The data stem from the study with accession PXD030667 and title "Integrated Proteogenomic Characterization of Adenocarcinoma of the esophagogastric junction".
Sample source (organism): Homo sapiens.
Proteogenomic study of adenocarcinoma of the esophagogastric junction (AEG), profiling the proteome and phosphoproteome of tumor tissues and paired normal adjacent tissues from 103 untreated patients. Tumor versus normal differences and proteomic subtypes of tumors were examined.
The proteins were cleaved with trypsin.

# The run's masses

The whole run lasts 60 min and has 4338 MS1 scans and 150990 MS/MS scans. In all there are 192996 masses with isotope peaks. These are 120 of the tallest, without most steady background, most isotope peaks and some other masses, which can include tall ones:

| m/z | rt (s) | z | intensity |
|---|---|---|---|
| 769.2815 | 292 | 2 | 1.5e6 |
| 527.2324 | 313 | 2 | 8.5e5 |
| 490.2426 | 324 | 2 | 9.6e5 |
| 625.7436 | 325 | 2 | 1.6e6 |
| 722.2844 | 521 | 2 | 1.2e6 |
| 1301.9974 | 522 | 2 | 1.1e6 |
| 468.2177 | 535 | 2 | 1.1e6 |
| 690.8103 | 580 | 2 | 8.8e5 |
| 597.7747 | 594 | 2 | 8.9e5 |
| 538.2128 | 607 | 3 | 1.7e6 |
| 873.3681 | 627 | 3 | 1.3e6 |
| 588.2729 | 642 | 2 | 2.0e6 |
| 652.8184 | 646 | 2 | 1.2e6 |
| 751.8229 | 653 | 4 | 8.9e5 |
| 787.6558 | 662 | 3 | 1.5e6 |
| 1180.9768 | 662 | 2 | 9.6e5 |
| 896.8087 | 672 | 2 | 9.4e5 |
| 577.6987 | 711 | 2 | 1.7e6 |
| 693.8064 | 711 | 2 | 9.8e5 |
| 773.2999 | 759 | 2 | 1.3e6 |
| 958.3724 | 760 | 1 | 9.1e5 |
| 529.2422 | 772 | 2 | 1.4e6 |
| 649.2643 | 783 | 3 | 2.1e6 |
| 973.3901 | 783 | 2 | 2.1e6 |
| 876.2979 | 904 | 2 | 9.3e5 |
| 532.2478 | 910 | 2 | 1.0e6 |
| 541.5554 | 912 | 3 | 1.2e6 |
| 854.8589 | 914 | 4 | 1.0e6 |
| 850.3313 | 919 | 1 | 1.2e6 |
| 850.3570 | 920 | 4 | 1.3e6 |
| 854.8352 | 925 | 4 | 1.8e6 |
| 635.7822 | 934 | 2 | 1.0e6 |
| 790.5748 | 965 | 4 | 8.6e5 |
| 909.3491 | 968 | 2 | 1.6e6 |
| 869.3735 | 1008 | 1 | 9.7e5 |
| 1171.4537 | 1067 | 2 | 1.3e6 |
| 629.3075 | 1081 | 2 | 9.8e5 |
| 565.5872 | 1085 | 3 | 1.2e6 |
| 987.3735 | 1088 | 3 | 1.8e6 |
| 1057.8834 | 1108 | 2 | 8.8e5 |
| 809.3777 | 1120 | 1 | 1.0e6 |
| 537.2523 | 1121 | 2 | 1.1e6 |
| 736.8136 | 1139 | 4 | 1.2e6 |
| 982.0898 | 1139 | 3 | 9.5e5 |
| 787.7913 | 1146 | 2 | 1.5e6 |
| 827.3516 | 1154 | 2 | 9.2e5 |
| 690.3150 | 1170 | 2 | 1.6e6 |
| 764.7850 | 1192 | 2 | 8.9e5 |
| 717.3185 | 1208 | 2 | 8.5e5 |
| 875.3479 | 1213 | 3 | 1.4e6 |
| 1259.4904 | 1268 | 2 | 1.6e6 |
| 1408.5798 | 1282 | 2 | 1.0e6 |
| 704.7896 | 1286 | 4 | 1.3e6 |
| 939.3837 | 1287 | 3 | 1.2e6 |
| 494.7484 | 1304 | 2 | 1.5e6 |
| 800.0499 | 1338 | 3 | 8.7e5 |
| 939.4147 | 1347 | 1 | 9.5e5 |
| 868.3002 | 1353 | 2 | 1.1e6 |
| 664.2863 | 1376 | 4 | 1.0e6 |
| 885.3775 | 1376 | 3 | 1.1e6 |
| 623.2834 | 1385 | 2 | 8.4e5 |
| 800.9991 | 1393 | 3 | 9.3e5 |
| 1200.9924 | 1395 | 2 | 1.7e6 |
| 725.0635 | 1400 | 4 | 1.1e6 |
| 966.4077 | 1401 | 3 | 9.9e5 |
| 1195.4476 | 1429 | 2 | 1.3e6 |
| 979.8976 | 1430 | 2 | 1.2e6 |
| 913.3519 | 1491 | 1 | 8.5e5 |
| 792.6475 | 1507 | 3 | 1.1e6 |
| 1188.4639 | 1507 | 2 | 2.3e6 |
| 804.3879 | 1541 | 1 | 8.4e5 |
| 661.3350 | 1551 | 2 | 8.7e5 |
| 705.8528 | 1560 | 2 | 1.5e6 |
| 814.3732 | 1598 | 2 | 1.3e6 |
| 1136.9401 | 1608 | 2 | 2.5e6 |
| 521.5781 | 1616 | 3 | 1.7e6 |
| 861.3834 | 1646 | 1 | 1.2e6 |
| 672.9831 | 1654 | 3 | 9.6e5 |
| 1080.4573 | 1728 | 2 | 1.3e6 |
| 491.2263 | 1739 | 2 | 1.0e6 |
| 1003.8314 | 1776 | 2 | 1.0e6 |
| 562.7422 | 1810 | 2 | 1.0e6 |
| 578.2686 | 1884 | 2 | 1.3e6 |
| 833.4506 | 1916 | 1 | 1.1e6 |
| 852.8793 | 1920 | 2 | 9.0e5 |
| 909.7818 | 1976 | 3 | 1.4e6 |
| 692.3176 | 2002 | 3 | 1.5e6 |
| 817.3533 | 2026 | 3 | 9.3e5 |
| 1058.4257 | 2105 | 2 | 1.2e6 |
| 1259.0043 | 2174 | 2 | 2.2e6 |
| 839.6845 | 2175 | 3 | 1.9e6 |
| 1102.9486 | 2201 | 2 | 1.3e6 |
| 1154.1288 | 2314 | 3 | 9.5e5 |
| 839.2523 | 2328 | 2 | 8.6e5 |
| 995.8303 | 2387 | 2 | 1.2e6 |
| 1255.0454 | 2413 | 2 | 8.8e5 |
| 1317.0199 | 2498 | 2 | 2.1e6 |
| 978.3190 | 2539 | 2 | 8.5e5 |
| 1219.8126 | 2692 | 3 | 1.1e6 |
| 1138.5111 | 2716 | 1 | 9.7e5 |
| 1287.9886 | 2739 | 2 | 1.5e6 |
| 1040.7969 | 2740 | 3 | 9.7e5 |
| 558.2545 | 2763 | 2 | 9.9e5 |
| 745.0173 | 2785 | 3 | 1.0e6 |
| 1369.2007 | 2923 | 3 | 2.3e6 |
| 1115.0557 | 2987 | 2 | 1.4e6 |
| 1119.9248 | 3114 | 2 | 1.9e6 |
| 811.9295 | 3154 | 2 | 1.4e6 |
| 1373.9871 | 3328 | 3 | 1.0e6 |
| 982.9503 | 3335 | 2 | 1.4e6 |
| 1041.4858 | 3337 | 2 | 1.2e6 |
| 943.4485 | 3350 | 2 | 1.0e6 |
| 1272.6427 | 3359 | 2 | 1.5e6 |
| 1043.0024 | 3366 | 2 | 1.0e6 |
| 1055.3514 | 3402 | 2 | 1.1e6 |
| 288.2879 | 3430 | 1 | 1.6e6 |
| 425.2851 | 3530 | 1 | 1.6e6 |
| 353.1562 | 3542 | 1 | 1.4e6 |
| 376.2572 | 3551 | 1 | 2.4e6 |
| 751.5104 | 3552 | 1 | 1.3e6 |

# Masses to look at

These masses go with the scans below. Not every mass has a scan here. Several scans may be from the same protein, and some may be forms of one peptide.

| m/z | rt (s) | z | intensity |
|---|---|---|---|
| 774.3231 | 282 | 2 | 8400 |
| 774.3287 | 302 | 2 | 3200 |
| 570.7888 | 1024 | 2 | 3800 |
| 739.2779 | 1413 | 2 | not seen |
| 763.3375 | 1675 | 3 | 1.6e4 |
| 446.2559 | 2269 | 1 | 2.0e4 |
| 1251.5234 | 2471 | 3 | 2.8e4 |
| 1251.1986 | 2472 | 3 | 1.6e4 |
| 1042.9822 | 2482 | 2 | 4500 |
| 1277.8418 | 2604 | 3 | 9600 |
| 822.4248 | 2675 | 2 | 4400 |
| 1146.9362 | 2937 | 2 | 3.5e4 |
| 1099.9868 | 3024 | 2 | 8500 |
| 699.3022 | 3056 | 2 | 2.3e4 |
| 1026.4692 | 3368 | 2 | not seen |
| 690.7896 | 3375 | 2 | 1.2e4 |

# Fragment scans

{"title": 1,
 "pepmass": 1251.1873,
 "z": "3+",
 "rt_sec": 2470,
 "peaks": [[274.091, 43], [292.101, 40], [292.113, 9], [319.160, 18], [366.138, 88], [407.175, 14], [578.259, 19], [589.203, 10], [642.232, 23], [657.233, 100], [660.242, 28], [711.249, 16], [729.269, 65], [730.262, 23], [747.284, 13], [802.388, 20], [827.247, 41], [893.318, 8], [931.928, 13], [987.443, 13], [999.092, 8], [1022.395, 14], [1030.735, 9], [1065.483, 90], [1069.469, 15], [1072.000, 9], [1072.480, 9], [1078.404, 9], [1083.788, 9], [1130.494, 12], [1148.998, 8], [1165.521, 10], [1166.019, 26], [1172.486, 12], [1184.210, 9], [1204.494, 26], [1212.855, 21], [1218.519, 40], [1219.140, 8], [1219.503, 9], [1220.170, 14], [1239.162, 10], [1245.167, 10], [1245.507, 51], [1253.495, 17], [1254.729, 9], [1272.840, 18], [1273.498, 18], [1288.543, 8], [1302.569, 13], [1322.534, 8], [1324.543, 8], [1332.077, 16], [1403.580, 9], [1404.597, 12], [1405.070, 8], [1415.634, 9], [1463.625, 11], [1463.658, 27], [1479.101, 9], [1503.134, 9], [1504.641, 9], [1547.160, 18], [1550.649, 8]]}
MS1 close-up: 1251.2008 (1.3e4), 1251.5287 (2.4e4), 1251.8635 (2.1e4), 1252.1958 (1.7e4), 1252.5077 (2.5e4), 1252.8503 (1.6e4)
Putative peptide: AAEDDSASPPGAAS(+79.97)DAEPGDEERPGLQVDC(+57.02)VVC(+57.02)GDK
Assignment confidence: low
Other candidates: AAEDDSAS(+79.97)PPGAASDAEPGDEERPGLQVDC(+57.02)VVC(+57.02)GDK (very low)
Same sequence; the site is what is uncertain.
Protein: Nuclear receptor subfamily 2 group F member 6 (NR2F6, P10588), if the peptide is right
Peaks accounted for under the best match: y19²⁺ = 1065.483 | b8-H2O = 729.269 | precursor-NH3³⁺ = 1245.507 | precursor-H3PO4³⁺ = 1218.519 | b7 = 660.242 | y21²⁺+i = 1166.019 | b7-H2O = 642.232 | y5 = 578.259 | y3 = 319.160 | b8 = 747.284 | precursor-H2O³⁺ = 1245.167 | b6 = 589.203 | y21²⁺ = 1165.521 | y28²⁺ = 1503.134

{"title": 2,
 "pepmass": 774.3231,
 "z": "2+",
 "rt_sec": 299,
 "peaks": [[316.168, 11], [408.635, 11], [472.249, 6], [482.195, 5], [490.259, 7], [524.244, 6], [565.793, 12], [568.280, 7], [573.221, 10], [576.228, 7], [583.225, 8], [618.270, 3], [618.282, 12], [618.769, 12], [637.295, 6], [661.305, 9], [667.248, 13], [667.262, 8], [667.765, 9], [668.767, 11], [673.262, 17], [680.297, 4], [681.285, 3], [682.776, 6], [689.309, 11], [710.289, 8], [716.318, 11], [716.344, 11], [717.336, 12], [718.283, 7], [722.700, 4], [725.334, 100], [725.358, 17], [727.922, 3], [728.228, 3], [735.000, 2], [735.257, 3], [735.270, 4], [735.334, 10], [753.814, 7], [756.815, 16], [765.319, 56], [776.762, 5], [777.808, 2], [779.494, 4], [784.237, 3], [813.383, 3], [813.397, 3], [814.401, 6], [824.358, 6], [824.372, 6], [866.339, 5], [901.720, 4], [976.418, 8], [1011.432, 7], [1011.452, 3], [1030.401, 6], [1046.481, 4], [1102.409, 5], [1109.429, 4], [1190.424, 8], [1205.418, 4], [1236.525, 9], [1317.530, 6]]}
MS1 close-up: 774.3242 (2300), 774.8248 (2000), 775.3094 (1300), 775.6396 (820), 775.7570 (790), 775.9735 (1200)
Putative peptide: TISHES(+79.97)GEHSAQGK
Assignment confidence: fairly high
Protein: Endomucin (EMCN, Q9ULC0)
Peaks accounted for: precursor-H3PO4²⁺ = 725.334 | precursor-H2O²⁺ = 765.319 | b10²⁺ = 573.221 | y12²⁺+i = 667.765 | y12²⁺ = 667.262 | b5 = 568.280 | y5 = 490.259 | y5-H2O = 472.249 | b6-H3PO4 = 637.295 | b6 = 735.270 | y10 = 1109.429 | y8 = 813.383 | y12-H3PO4²⁺ = 618.270 | y10-H3PO4 = 1011.452

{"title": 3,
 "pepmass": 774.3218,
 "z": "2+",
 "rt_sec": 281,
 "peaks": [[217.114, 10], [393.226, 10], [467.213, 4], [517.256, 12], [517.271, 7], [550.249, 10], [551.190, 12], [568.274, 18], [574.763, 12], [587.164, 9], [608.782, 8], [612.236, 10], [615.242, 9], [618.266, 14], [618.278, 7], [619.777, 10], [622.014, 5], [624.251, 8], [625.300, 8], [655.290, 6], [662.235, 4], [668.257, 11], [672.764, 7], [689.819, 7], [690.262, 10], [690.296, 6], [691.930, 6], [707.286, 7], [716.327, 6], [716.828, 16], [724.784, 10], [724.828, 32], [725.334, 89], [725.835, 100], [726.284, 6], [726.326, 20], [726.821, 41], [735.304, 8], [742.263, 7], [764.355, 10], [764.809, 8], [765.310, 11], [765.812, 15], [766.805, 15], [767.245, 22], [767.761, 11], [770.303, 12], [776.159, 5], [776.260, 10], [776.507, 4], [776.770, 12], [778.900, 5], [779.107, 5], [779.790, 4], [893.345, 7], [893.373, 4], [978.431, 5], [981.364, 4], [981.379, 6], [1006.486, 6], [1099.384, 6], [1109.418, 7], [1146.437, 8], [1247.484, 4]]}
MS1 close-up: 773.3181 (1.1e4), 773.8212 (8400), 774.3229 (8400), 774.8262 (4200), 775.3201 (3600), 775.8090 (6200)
Putative peptide: TISHESGEHS(+79.97)AQGK
Assignment confidence: high
Protein: Endomucin (EMCN, Q9ULC0)
Peaks accounted for: precursor-H3PO4²⁺+i = 725.835 | precursor-H3PO4²⁺ = 725.334 | b5 = 568.274 | precursor-NH3²⁺ = 765.812 | y11-H3PO4²⁺ = 574.763 | precursor-H2O²⁺ = 765.310 | y6-NH3 = 690.262 | y11-NH3²⁺ = 615.242 | b12²⁺ = 672.764 | y10 = 1109.418 | y6 = 707.286 | y8 = 893.345 | y12-H3PO4²⁺ = 618.278 | b9 = 978.431

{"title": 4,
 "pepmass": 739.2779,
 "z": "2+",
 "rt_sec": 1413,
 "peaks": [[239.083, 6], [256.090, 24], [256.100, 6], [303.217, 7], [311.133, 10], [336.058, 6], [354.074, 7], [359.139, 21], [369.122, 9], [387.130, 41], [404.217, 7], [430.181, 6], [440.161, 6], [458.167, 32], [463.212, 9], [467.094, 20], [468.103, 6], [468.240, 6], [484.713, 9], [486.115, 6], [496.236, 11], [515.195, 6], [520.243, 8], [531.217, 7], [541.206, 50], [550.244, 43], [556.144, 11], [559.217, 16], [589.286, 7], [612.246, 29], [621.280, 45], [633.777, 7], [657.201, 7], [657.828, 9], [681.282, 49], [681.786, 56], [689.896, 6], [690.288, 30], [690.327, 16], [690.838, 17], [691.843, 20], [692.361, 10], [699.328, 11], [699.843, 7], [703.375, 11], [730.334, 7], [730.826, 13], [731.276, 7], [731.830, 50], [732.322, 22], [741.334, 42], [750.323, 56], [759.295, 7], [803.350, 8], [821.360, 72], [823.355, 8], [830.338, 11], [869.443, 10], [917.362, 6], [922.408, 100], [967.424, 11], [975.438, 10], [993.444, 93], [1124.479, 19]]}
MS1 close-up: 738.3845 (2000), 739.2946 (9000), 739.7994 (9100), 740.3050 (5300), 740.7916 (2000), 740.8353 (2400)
Putative peptide: (+42.01)-S(+79.97)GSMATAEASGSDGK
Assignment confidence: fairly high
Other candidates: (+42.01)-SGS(+79.97)MATAEASGSDGK (very low)
Same sequence; the site is what is uncertain.
Protein: Cytochrome b5 type B (CYB5B, O43169)
Peaks accounted for under the best match: y10 = 922.408 | y11 = 993.444 | y9 = 821.360 | y8 = 750.323 | y7 = 621.280 | y6 = 550.244 | b4-H3PO4 = 387.130 | b5-H3PO4 = 458.167 | precursor-H3PO4²⁺ = 690.288 | b3-H3PO4 = 256.090 | b4-H2O = 467.094 | y12 = 1124.479 | b6-H3PO4 = 559.217 | b9-H3PO4 = 830.338 | b5 = 556.144 | y11-H2O = 975.438 | y5 = 463.212 | y9-H2O = 803.350 | b8-H3PO4 = 759.295 | b3-H2O = 336.058 | b10-H3PO4 = 917.362

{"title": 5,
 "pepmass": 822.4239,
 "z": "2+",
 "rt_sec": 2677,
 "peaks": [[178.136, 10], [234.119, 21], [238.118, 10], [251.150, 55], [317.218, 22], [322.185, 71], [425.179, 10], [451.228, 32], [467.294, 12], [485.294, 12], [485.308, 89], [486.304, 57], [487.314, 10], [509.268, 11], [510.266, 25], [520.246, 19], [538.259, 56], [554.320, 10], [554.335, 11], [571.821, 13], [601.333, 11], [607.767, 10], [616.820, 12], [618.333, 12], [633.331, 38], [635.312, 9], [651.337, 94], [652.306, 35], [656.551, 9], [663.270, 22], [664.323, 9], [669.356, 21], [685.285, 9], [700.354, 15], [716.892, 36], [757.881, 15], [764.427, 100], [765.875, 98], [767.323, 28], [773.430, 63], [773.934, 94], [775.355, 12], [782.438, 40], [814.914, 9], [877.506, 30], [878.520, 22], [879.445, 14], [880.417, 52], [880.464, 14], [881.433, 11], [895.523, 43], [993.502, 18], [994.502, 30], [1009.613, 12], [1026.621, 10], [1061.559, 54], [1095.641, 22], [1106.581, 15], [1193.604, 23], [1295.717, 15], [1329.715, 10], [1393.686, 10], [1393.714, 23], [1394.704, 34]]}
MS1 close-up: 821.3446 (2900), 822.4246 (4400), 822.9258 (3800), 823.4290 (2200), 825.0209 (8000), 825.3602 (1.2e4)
Putative peptide: IHAESLLLDS(+79.97)PAVAK
Assignment confidence: high
Protein: Oxysterol-binding protein-related protein 3 (OSBPL3, Q9H4L5)
Peaks accounted for: b7 = 764.427 | y14²⁺ = 765.875 | precursor-H3PO4²⁺+i = 773.934 | b6 = 651.337 | y5 = 485.308 | b3 = 322.185 | precursor-H3PO4²⁺ = 773.430 | b5 = 538.259 | b2 = 251.150 | b10-H3PO4 = 1061.559 | y8 = 880.417 | y9-H3PO4 = 895.523 | y8-H3PO4 = 782.438 | b6-H2O = 633.331 | y14-H3PO4²⁺ = 716.892 | y6 = 652.306 | b4 = 451.228 | b8 = 877.506 | y7 = 767.323 | a5 = 510.266 | y11 = 1193.604 | y11-H3PO4 = 1095.641 | y3 = 317.218 | y7-H3PO4 = 669.356 | b5-H2O = 520.246 | y9 = 993.502 | y13-H3PO4 = 1295.717 | y10 = 1106.581 | y6-H3PO4 = 554.335 | y13 = 1393.686 | int(HAES) = 425.179 | b12²⁺ = 664.323

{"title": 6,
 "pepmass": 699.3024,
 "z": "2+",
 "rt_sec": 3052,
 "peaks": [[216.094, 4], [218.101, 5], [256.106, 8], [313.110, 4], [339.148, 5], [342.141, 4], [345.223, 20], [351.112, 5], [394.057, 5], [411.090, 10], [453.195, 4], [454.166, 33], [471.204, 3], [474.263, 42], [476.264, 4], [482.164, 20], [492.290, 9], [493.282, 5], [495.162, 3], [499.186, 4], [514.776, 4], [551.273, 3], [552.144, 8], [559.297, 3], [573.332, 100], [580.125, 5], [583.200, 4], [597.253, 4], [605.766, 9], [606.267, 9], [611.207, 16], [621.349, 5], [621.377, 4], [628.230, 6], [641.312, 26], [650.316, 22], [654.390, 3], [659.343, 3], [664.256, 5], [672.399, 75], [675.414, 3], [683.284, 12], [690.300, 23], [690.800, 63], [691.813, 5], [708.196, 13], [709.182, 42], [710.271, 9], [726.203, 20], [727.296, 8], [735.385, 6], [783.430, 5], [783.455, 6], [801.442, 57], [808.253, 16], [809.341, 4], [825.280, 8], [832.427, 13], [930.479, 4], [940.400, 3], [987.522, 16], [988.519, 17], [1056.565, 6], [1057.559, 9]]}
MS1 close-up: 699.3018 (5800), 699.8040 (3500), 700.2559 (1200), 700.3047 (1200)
Putative peptide: QDS(+79.97)WEVVEGLR
Assignment confidence: high
Protein: Oxysterol-binding protein-related protein 3 (OSBPL3, Q9H4L5)
Peaks accounted for: y5 = 573.332 | y6 = 672.399 | precursor-NH3²⁺ = 690.800 | y7 = 801.442 | y4 = 474.263 | b5-NH3 = 709.182 | precursor-H2O²⁺ = 690.300 | precursor-H3PO4²⁺ = 650.316 | y3 = 345.223 | b5 = 726.203 | y8+i = 988.519 | y8 = 987.522 | b6-NH3 = 808.253 | b5-H2O = 708.196 | b3 = 411.090 | b6 = 825.280 | b6-H3PO4 = 727.296 | b5-H3PO4 = 628.230 | y7-H2O = 783.430 | b3-NH3 = 394.057 | b3-H3PO4 = 313.110 | b4-H3PO4 = 499.186 | a2 = 216.094 | y6-H2O = 654.390

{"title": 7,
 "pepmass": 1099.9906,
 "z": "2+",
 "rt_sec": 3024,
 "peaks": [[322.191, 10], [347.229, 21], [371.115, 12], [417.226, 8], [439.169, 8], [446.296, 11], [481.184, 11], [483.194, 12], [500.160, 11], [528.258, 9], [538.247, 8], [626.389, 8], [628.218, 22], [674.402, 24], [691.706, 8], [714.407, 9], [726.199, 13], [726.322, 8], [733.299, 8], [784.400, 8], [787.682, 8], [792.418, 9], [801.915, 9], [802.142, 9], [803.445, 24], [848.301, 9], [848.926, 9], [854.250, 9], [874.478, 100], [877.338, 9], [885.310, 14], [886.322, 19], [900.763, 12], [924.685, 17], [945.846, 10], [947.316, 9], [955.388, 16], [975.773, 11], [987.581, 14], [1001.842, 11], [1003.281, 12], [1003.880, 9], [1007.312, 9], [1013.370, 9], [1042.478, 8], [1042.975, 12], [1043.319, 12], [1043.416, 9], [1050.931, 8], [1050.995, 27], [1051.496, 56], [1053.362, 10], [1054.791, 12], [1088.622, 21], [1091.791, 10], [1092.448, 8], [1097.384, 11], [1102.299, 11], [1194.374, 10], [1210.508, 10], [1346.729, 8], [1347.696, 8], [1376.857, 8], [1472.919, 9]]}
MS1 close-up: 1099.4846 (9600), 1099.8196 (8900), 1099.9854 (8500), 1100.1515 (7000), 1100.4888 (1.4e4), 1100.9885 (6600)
Putative peptide: S(+79.97)GEDEQQEQTIAEDLVVTK
Assignment confidence: high
Protein: Proliferation-associated protein 2G4 (PA2G4, Q9UQ80)
Peaks accounted for: y8 = 874.478 | precursor-H3PO4²⁺+i = 1051.496 | precursor-H3PO4²⁺ = 1050.995 | y6 = 674.402 | y7 = 803.445 | b6-H3PO4 = 628.218 | y10 = 1088.622 | y3 = 347.229 | b8-H3PO4 = 885.310 | y9 = 987.581 | b6 = 726.199 | b4-H3PO4 = 371.115 | b5-H3PO4 = 500.160 | y4 = 446.296 | b10-H2O = 1194.374 | b7 = 854.250 | y14-H2O²⁺ = 792.418 | b9-H3PO4 = 1013.370

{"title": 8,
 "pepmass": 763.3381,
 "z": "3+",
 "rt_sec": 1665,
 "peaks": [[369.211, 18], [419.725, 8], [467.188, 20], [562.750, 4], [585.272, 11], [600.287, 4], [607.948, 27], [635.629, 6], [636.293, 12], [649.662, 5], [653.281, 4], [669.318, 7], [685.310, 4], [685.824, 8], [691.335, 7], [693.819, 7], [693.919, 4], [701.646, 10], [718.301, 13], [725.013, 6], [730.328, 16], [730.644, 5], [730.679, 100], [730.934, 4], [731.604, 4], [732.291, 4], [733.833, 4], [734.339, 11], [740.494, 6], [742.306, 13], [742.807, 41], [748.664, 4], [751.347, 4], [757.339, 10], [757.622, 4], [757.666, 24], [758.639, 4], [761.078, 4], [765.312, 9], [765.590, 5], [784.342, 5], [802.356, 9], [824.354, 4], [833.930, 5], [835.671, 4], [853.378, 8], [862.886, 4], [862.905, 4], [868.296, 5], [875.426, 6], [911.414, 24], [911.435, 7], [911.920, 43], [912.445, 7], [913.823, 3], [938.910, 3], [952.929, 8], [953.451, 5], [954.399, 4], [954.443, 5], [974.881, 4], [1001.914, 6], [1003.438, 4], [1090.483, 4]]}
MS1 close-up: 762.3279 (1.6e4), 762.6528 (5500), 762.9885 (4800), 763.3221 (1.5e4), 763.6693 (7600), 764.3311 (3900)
Putative peptide: VSVT(+79.97)PPEESQNSDTPPRPDR
Assignment confidence: fairly high
Protein: Tyrosine-protein phosphatase non-receptor type 12 (PTPN12, Q05209)
Peaks accounted for: precursor-H3PO4³⁺ = 730.679 | y16²⁺+i = 911.920 | y16²⁺ = 911.414 | precursor-NH3³⁺ = 757.666 | b4 = 467.188 | y6²⁺ = 369.211 | precursor-H2O³⁺ = 757.339 | y7²⁺ = 419.725 | y17-H3PO4²⁺ = 952.929 | y17²⁺ = 1001.914 | y15²⁺ = 862.886 | y12²⁺ = 685.310

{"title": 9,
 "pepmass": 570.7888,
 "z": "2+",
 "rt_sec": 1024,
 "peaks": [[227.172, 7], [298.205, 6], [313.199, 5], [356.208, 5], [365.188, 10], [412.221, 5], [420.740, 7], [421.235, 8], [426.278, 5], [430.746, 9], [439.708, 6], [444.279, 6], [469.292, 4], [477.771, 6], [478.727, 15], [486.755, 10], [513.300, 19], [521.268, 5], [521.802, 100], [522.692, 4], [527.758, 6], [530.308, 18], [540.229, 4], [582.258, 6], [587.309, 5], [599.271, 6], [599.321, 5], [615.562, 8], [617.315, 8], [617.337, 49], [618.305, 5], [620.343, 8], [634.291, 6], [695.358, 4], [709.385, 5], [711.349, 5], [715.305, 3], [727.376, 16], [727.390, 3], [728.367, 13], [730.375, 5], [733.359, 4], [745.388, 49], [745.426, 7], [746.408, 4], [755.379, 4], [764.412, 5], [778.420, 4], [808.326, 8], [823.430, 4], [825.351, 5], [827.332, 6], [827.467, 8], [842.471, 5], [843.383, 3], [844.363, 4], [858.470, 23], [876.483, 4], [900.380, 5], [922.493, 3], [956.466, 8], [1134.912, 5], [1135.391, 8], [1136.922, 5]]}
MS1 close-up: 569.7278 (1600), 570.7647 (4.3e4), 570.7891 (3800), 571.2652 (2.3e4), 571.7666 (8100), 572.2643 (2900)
Putative peptide: ALLQSSAS(+79.97)RK
Assignment confidence: low
Other candidates: ALLQSS(+79.97)ASRK (low)
Same sequence; the site is what is uncertain.
Protein: Proliferation-associated protein 2G4 (PA2G4, Q9UQ80)
Peaks accounted for under the best match: precursor-H3PO4²⁺ = 521.802 | y7-H3PO4 = 745.388 | y6-H3PO4 = 617.337 | y8-H3PO4 = 858.470 | b5 = 513.300 | y5-H3PO4 = 530.308 | y8²⁺ = 478.727 | y8 = 956.466 | y7-H2O = 825.351 | b4 = 426.278 | y7 = 843.383 | y6 = 715.305

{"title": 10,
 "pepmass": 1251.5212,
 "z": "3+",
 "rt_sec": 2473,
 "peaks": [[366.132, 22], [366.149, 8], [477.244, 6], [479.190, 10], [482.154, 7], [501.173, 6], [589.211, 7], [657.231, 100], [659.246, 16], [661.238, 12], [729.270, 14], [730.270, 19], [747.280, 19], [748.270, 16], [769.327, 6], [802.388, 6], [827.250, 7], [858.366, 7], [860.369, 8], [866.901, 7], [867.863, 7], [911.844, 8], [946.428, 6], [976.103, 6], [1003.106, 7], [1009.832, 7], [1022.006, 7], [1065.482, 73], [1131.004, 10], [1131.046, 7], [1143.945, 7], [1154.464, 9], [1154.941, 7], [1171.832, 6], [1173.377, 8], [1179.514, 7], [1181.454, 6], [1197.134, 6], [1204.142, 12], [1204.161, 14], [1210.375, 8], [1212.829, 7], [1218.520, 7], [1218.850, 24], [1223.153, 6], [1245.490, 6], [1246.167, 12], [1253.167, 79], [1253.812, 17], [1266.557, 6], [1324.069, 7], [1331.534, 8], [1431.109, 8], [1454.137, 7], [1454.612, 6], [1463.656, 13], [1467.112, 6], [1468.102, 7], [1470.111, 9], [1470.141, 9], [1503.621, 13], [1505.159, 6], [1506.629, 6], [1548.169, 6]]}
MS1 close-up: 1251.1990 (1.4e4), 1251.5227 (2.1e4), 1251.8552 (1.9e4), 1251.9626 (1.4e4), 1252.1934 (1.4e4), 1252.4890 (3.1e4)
Putative peptide: AAEDDSASPPGAAS(+79.97)DAEPGDEERPGLQVDC(+57.02)VVC(+57.02)GDK isolated at M+1
Assignment confidence: very low
Other candidates: AAEDDSAS(+79.97)PPGAASDAEPGDEERPGLQVDC(+57.02)VVC(+57.02)GDK isolated at M+1 (very low)
Same sequence; the site is what is uncertain.
Protein: Nuclear receptor subfamily 2 group F member 6 (NR2F6, P10588), if the peptide is right
Peaks accounted for under the best match: y19²⁺ = 1065.482 | precursor-H3PO4³⁺+i = 1218.850 | b8 = 747.280 | b8-H2O+i = 730.270 | b8-H2O = 729.270 | y4 = 479.190 | precursor-H3PO4³⁺ = 1218.520 | y10 = 1179.514 | b6 = 589.211 | y28-H3PO4²⁺ = 1454.137 | y27²⁺ = 1454.612

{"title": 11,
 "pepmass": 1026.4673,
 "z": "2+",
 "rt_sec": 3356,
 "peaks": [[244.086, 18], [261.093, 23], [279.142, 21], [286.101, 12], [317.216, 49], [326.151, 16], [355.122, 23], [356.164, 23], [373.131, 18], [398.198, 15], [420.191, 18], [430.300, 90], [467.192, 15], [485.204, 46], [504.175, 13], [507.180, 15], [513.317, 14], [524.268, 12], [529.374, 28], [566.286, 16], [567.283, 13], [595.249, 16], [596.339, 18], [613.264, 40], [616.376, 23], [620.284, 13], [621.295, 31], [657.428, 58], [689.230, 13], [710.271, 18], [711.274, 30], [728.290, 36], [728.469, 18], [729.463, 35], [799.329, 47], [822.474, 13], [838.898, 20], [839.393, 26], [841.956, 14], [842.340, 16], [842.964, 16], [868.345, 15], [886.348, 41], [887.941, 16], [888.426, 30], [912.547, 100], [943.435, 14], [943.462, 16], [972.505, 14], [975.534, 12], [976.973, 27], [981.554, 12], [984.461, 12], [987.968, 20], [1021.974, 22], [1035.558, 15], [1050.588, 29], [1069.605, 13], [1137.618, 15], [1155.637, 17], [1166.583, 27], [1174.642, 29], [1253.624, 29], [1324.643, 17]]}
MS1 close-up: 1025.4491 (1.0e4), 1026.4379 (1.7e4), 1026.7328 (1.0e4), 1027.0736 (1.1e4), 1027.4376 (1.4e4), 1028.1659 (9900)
Putative peptide: (-17.03)-QLMEQDASSS(+79.97)PSAQVIGLK
Assignment confidence: fairly high
Other candidates: (-17.03)-QLMEQDASS(+79.97)SPSAQVIGLK (very low)
Same sequence; the site is what is uncertain.
Protein: Oxysterol-binding protein-related protein 3 (OSBPL3, Q9H4L5)
Peaks accounted for under the best match: y9 = 912.547 | y4 = 430.300 | y6 = 657.428 | y3 = 317.216 | b7 = 799.329 | b4 = 485.204 | b8 = 886.348 | b5 = 613.264 | b6 = 728.290 | b6-NH3 = 711.274 | y12 = 1253.624 | y5 = 529.374 | y11 = 1166.583 | b3 = 356.164 | int(PSAQVI) = 596.339 | y7 = 728.469 | b6-H2O = 710.271 | y13 = 1324.643 | y12-H3PO4 = 1155.637 | b5-H2O = 595.249 | b8-H2O = 868.345 | b4-H2O = 467.192 | int(MEQD) = 504.175 | y10-H3PO4 = 981.554

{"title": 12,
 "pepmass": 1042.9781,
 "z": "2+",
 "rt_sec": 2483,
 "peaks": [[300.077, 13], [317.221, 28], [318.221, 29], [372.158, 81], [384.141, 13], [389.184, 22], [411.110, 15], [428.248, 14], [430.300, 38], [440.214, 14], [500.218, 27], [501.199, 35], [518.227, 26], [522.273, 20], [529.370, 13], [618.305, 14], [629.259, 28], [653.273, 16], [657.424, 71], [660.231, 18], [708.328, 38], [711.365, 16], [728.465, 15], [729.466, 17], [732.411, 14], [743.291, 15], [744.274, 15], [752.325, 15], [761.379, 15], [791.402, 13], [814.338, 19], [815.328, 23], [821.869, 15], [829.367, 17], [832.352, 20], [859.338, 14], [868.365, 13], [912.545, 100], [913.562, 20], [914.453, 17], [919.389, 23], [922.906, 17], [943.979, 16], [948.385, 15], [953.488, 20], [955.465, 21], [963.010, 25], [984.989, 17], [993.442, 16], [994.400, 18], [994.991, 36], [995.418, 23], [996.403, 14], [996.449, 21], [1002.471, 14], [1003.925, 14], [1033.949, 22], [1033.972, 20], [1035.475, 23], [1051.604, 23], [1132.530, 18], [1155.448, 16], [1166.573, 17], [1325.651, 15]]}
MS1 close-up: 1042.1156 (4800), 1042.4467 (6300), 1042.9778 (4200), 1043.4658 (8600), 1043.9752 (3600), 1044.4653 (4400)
Compared with scan 11, the neutral mass is about 33.02 Da heavier. Shared peaks include scan 11's y3, y4, y5, y6, y7, y9 and y11. Moved by the same mass: that scan's b3 to 389.184, b4 to 518.227, b7 to 832.352, b8 to 919.389.
Putative peptide: QLM(+15.99)EQDASSS(+79.97)PSAQVIGLK
Assignment confidence: medium
Other candidates: QLM(+15.99)EQDASS(+79.97)SPSAQVIGLK (very low)
Same sequence; the site is what is uncertain.
Protein: Oxysterol-binding protein-related protein 3 (OSBPL3, Q9H4L5)
Peaks accounted for under the best match: y9 = 912.545 | b3-NH3 = 372.158 | y6 = 657.424 | y4 = 430.300 | b4-NH3 = 501.199 | y3 = 317.221 | b5-NH3 = 629.259 | b4-H2O = 500.218 | b4 = 518.227 | b8 = 919.389 | b7-NH3 = 815.328 | b3 = 389.184 | precursor-H2O²⁺ = 1033.972 | b7 = 832.352 | b7-H2O = 814.338 | y11 = 1166.573 | y7 = 728.465 | b6-NH3 = 744.274 | b6-H2O = 743.291 | y12-H2O²⁺ = 618.305 | y5 = 529.370

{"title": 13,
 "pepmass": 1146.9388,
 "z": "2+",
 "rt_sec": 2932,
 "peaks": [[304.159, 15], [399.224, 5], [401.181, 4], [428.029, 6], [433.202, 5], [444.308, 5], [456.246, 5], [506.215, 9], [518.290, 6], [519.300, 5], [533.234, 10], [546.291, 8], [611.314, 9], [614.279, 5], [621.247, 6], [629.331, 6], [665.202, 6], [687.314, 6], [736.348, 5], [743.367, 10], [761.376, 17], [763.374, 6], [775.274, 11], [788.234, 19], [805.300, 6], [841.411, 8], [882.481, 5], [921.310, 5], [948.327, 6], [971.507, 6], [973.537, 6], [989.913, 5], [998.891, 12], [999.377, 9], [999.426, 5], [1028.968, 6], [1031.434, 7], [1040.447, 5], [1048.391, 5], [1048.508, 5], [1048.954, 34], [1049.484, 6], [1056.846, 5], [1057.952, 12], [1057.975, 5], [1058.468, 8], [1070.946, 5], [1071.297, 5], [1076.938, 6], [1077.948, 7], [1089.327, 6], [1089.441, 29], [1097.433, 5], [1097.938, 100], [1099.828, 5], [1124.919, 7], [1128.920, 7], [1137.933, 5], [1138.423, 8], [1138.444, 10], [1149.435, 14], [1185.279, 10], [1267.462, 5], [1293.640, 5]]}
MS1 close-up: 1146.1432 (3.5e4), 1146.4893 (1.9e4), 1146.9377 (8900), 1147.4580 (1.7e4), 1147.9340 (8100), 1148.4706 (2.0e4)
Putative peptide: TPLSFTNPLHS(+79.97)DDS(+79.97)DSDER
Assignment confidence: high
Protein: Tyrosine-protein phosphatase non-receptor type 12 (PTPN12, Q05209)
Peaks accounted for: precursor-H3PO4²⁺ = 1097.938 | y6 = 788.234 | b7 = 761.376 | y2 = 304.159 | y17-H3PO4²⁺ = 998.891 | y9 = 1185.279 | precursor-H2O²⁺+i = 1138.444 | b7-H2O = 743.367 | y4 = 506.215 | b8-NH3 = 841.411 | precursor-NH3²⁺ = 1138.423 | b5 = 546.291 | y5 = 621.247 | b9 = 971.507 | b6-H2O = 629.331 | y7-H3PO4 = 805.300 | a5 = 518.290 | b4 = 399.224 | precursor-H2O²⁺ = 1137.933 | y3-H2O = 401.181

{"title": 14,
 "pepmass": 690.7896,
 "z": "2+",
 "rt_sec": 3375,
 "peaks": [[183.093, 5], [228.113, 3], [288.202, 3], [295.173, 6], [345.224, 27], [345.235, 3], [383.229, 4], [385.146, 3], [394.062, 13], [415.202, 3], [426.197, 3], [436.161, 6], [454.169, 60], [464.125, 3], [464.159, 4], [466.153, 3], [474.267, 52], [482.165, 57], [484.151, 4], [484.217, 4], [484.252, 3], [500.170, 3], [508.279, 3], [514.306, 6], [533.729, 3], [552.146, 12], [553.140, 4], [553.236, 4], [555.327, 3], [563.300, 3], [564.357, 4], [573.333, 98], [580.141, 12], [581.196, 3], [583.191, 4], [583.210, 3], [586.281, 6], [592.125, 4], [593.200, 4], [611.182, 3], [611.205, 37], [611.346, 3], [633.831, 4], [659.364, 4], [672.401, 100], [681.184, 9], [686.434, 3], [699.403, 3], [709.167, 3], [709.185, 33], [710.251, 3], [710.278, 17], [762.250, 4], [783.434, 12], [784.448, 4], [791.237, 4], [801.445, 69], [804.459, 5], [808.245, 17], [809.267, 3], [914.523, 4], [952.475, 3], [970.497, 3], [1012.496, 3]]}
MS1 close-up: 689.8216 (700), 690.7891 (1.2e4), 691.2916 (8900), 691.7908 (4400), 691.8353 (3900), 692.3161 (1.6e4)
Against scan 6, the neutral mass is about 17.03 Da lighter. The peaks in common include scan 6's y3, y4, y5, y6 and y7. Shifted by that mass: scan 6's b3 to 394.062, b5 to 709.185, b6 to 808.245.
Putative peptide: (-17.03)-QDS(+79.97)WEVVEGLR
Assignment confidence: high
Protein: Oxysterol-binding protein-related protein 3 (OSBPL3, Q9H4L5)
Peaks accounted for: y6 = 672.401 | y5 = 573.333 | y7 = 801.445 | b4-H3PO4 = 482.165 | y4 = 474.267 | b5-H3PO4 = 611.205 | b5 = 709.185 | y3 = 345.224 | b6-H3PO4 = 710.278 | b6 = 808.245 | b3 = 394.062 | a4 = 552.146 | b4 = 580.141 | y7-H2O = 783.434 | y5-H2O = 555.327 | y2 = 288.202 | y8-NH3 = 970.497

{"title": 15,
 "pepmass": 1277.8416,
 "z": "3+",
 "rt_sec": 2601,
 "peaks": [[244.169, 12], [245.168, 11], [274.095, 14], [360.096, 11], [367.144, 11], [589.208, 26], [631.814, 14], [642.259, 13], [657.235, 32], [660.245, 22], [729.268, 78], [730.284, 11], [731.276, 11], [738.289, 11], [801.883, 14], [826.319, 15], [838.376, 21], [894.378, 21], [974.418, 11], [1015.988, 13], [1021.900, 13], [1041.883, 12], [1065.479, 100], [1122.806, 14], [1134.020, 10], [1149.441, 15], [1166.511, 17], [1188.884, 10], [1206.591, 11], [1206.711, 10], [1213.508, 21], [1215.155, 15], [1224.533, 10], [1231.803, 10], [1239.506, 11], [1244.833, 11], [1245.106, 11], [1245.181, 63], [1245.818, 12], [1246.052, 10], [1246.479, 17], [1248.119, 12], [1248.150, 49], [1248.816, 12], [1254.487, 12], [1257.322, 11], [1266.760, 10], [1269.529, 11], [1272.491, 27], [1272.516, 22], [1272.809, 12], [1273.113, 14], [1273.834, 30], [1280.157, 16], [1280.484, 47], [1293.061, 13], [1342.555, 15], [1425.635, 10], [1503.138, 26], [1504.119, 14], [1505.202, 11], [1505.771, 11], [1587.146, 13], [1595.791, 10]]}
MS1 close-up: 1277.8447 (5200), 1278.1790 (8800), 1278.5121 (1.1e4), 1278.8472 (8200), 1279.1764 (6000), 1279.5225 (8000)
Putative peptide: AAEDDSAS(+79.97)PPGAAS(+79.97)DAEPGDEERPGLQVDC(+57.02)VVC(+57.02)GDK
Assignment confidence: low
Protein: Nuclear receptor subfamily 2 group F member 6 (NR2F6, P10588), if the peptide is right
Peaks accounted for: y19²⁺ = 1065.479 | b8-H3PO4 = 729.268 | precursor-H3PO4³⁺ = 1245.181 | b6 = 589.208 | y28²⁺ = 1503.138 | b7 = 660.245 | b9-H3PO4 = 826.319 | y14²⁺ = 801.883 | y24-H3PO4²⁺ = 1293.061

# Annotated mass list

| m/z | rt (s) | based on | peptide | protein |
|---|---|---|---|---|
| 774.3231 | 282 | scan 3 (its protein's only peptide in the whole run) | TISHESGEHS(+79.97)AQGK | EMCN (rests on one peptide) |
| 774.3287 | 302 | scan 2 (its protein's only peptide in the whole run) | TISHES(+79.97)GEHSAQGK | EMCN (rests on one peptide) |
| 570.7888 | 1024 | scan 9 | ALLQSSAS(+79.97)RK (site uncertain) | PA2G4 |
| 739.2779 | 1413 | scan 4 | (+42.01)-S(+79.97)GSMATAEASGSDGK (site uncertain) | CYB5B |
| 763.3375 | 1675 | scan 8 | VSVT(+79.97)PPEESQNSDTPPRPDR | PTPN12 |
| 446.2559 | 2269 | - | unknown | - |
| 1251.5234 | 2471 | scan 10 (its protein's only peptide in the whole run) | AAEDDSASPPGAAS(+79.97)DAEPGDEERPGLQVDC(+57.02)VVC(+57.02)GDK isolated at M+1 (only a guess) | NR2F6, if the peptide is right (rests on one peptide) |
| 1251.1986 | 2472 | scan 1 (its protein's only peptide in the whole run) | AAEDDSASPPGAAS(+79.97)DAEPGDEERPGLQVDC(+57.02)VVC(+57.02)GDK (uncertain) | NR2F6, if the peptide is right (rests on one peptide) |
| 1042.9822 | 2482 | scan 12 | QLM(+15.99)EQDASSS(+79.97)PSAQVIGLK (site uncertain) | OSBPL3 |
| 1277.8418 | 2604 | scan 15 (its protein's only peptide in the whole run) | AAEDDSAS(+79.97)PPGAAS(+79.97)DAEPGDEERPGLQVDC(+57.02)VVC(+57.02)GDK (uncertain) | NR2F6, if the peptide is right (rests on one peptide) |
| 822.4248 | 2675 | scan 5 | IHAESLLLDS(+79.97)PAVAK | OSBPL3 |
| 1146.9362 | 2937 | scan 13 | TPLSFTNPLHS(+79.97)DDS(+79.97)DSDER | PTPN12 |
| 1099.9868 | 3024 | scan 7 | S(+79.97)GEDEQQEQTIAEDLVVTK | PA2G4 |
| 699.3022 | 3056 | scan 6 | QDS(+79.97)WEVVEGLR | OSBPL3 |
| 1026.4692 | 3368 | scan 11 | (-17.03)-QLMEQDASSS(+79.97)PSAQVIGLK (site uncertain) | OSBPL3 |
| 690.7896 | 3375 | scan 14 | (-17.03)-QDS(+79.97)WEVVEGLR | OSBPL3 |

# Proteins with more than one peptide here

- Scans 5, 6, 11, 12 and 14: 3 peptides of Oxysterol-binding protein-related protein 3 (OSBPL3, Q9H4L5). These scans cover residues 32-42, 363-381 and 401-415 of its 887 residues.
- Scans 7 and 9: 2 peptides of Proliferation-associated protein 2G4 (PA2G4, Q9UQ80). These scans cover residues 2-20 and 356-365 of its 394 residues.
- Scans 8 and 13: 2 peptides of Tyrosine-protein phosphatase non-receptor type 12 (PTPN12, Q05209). These scans cover residues 506-525 and 593-611 of its 780 residues.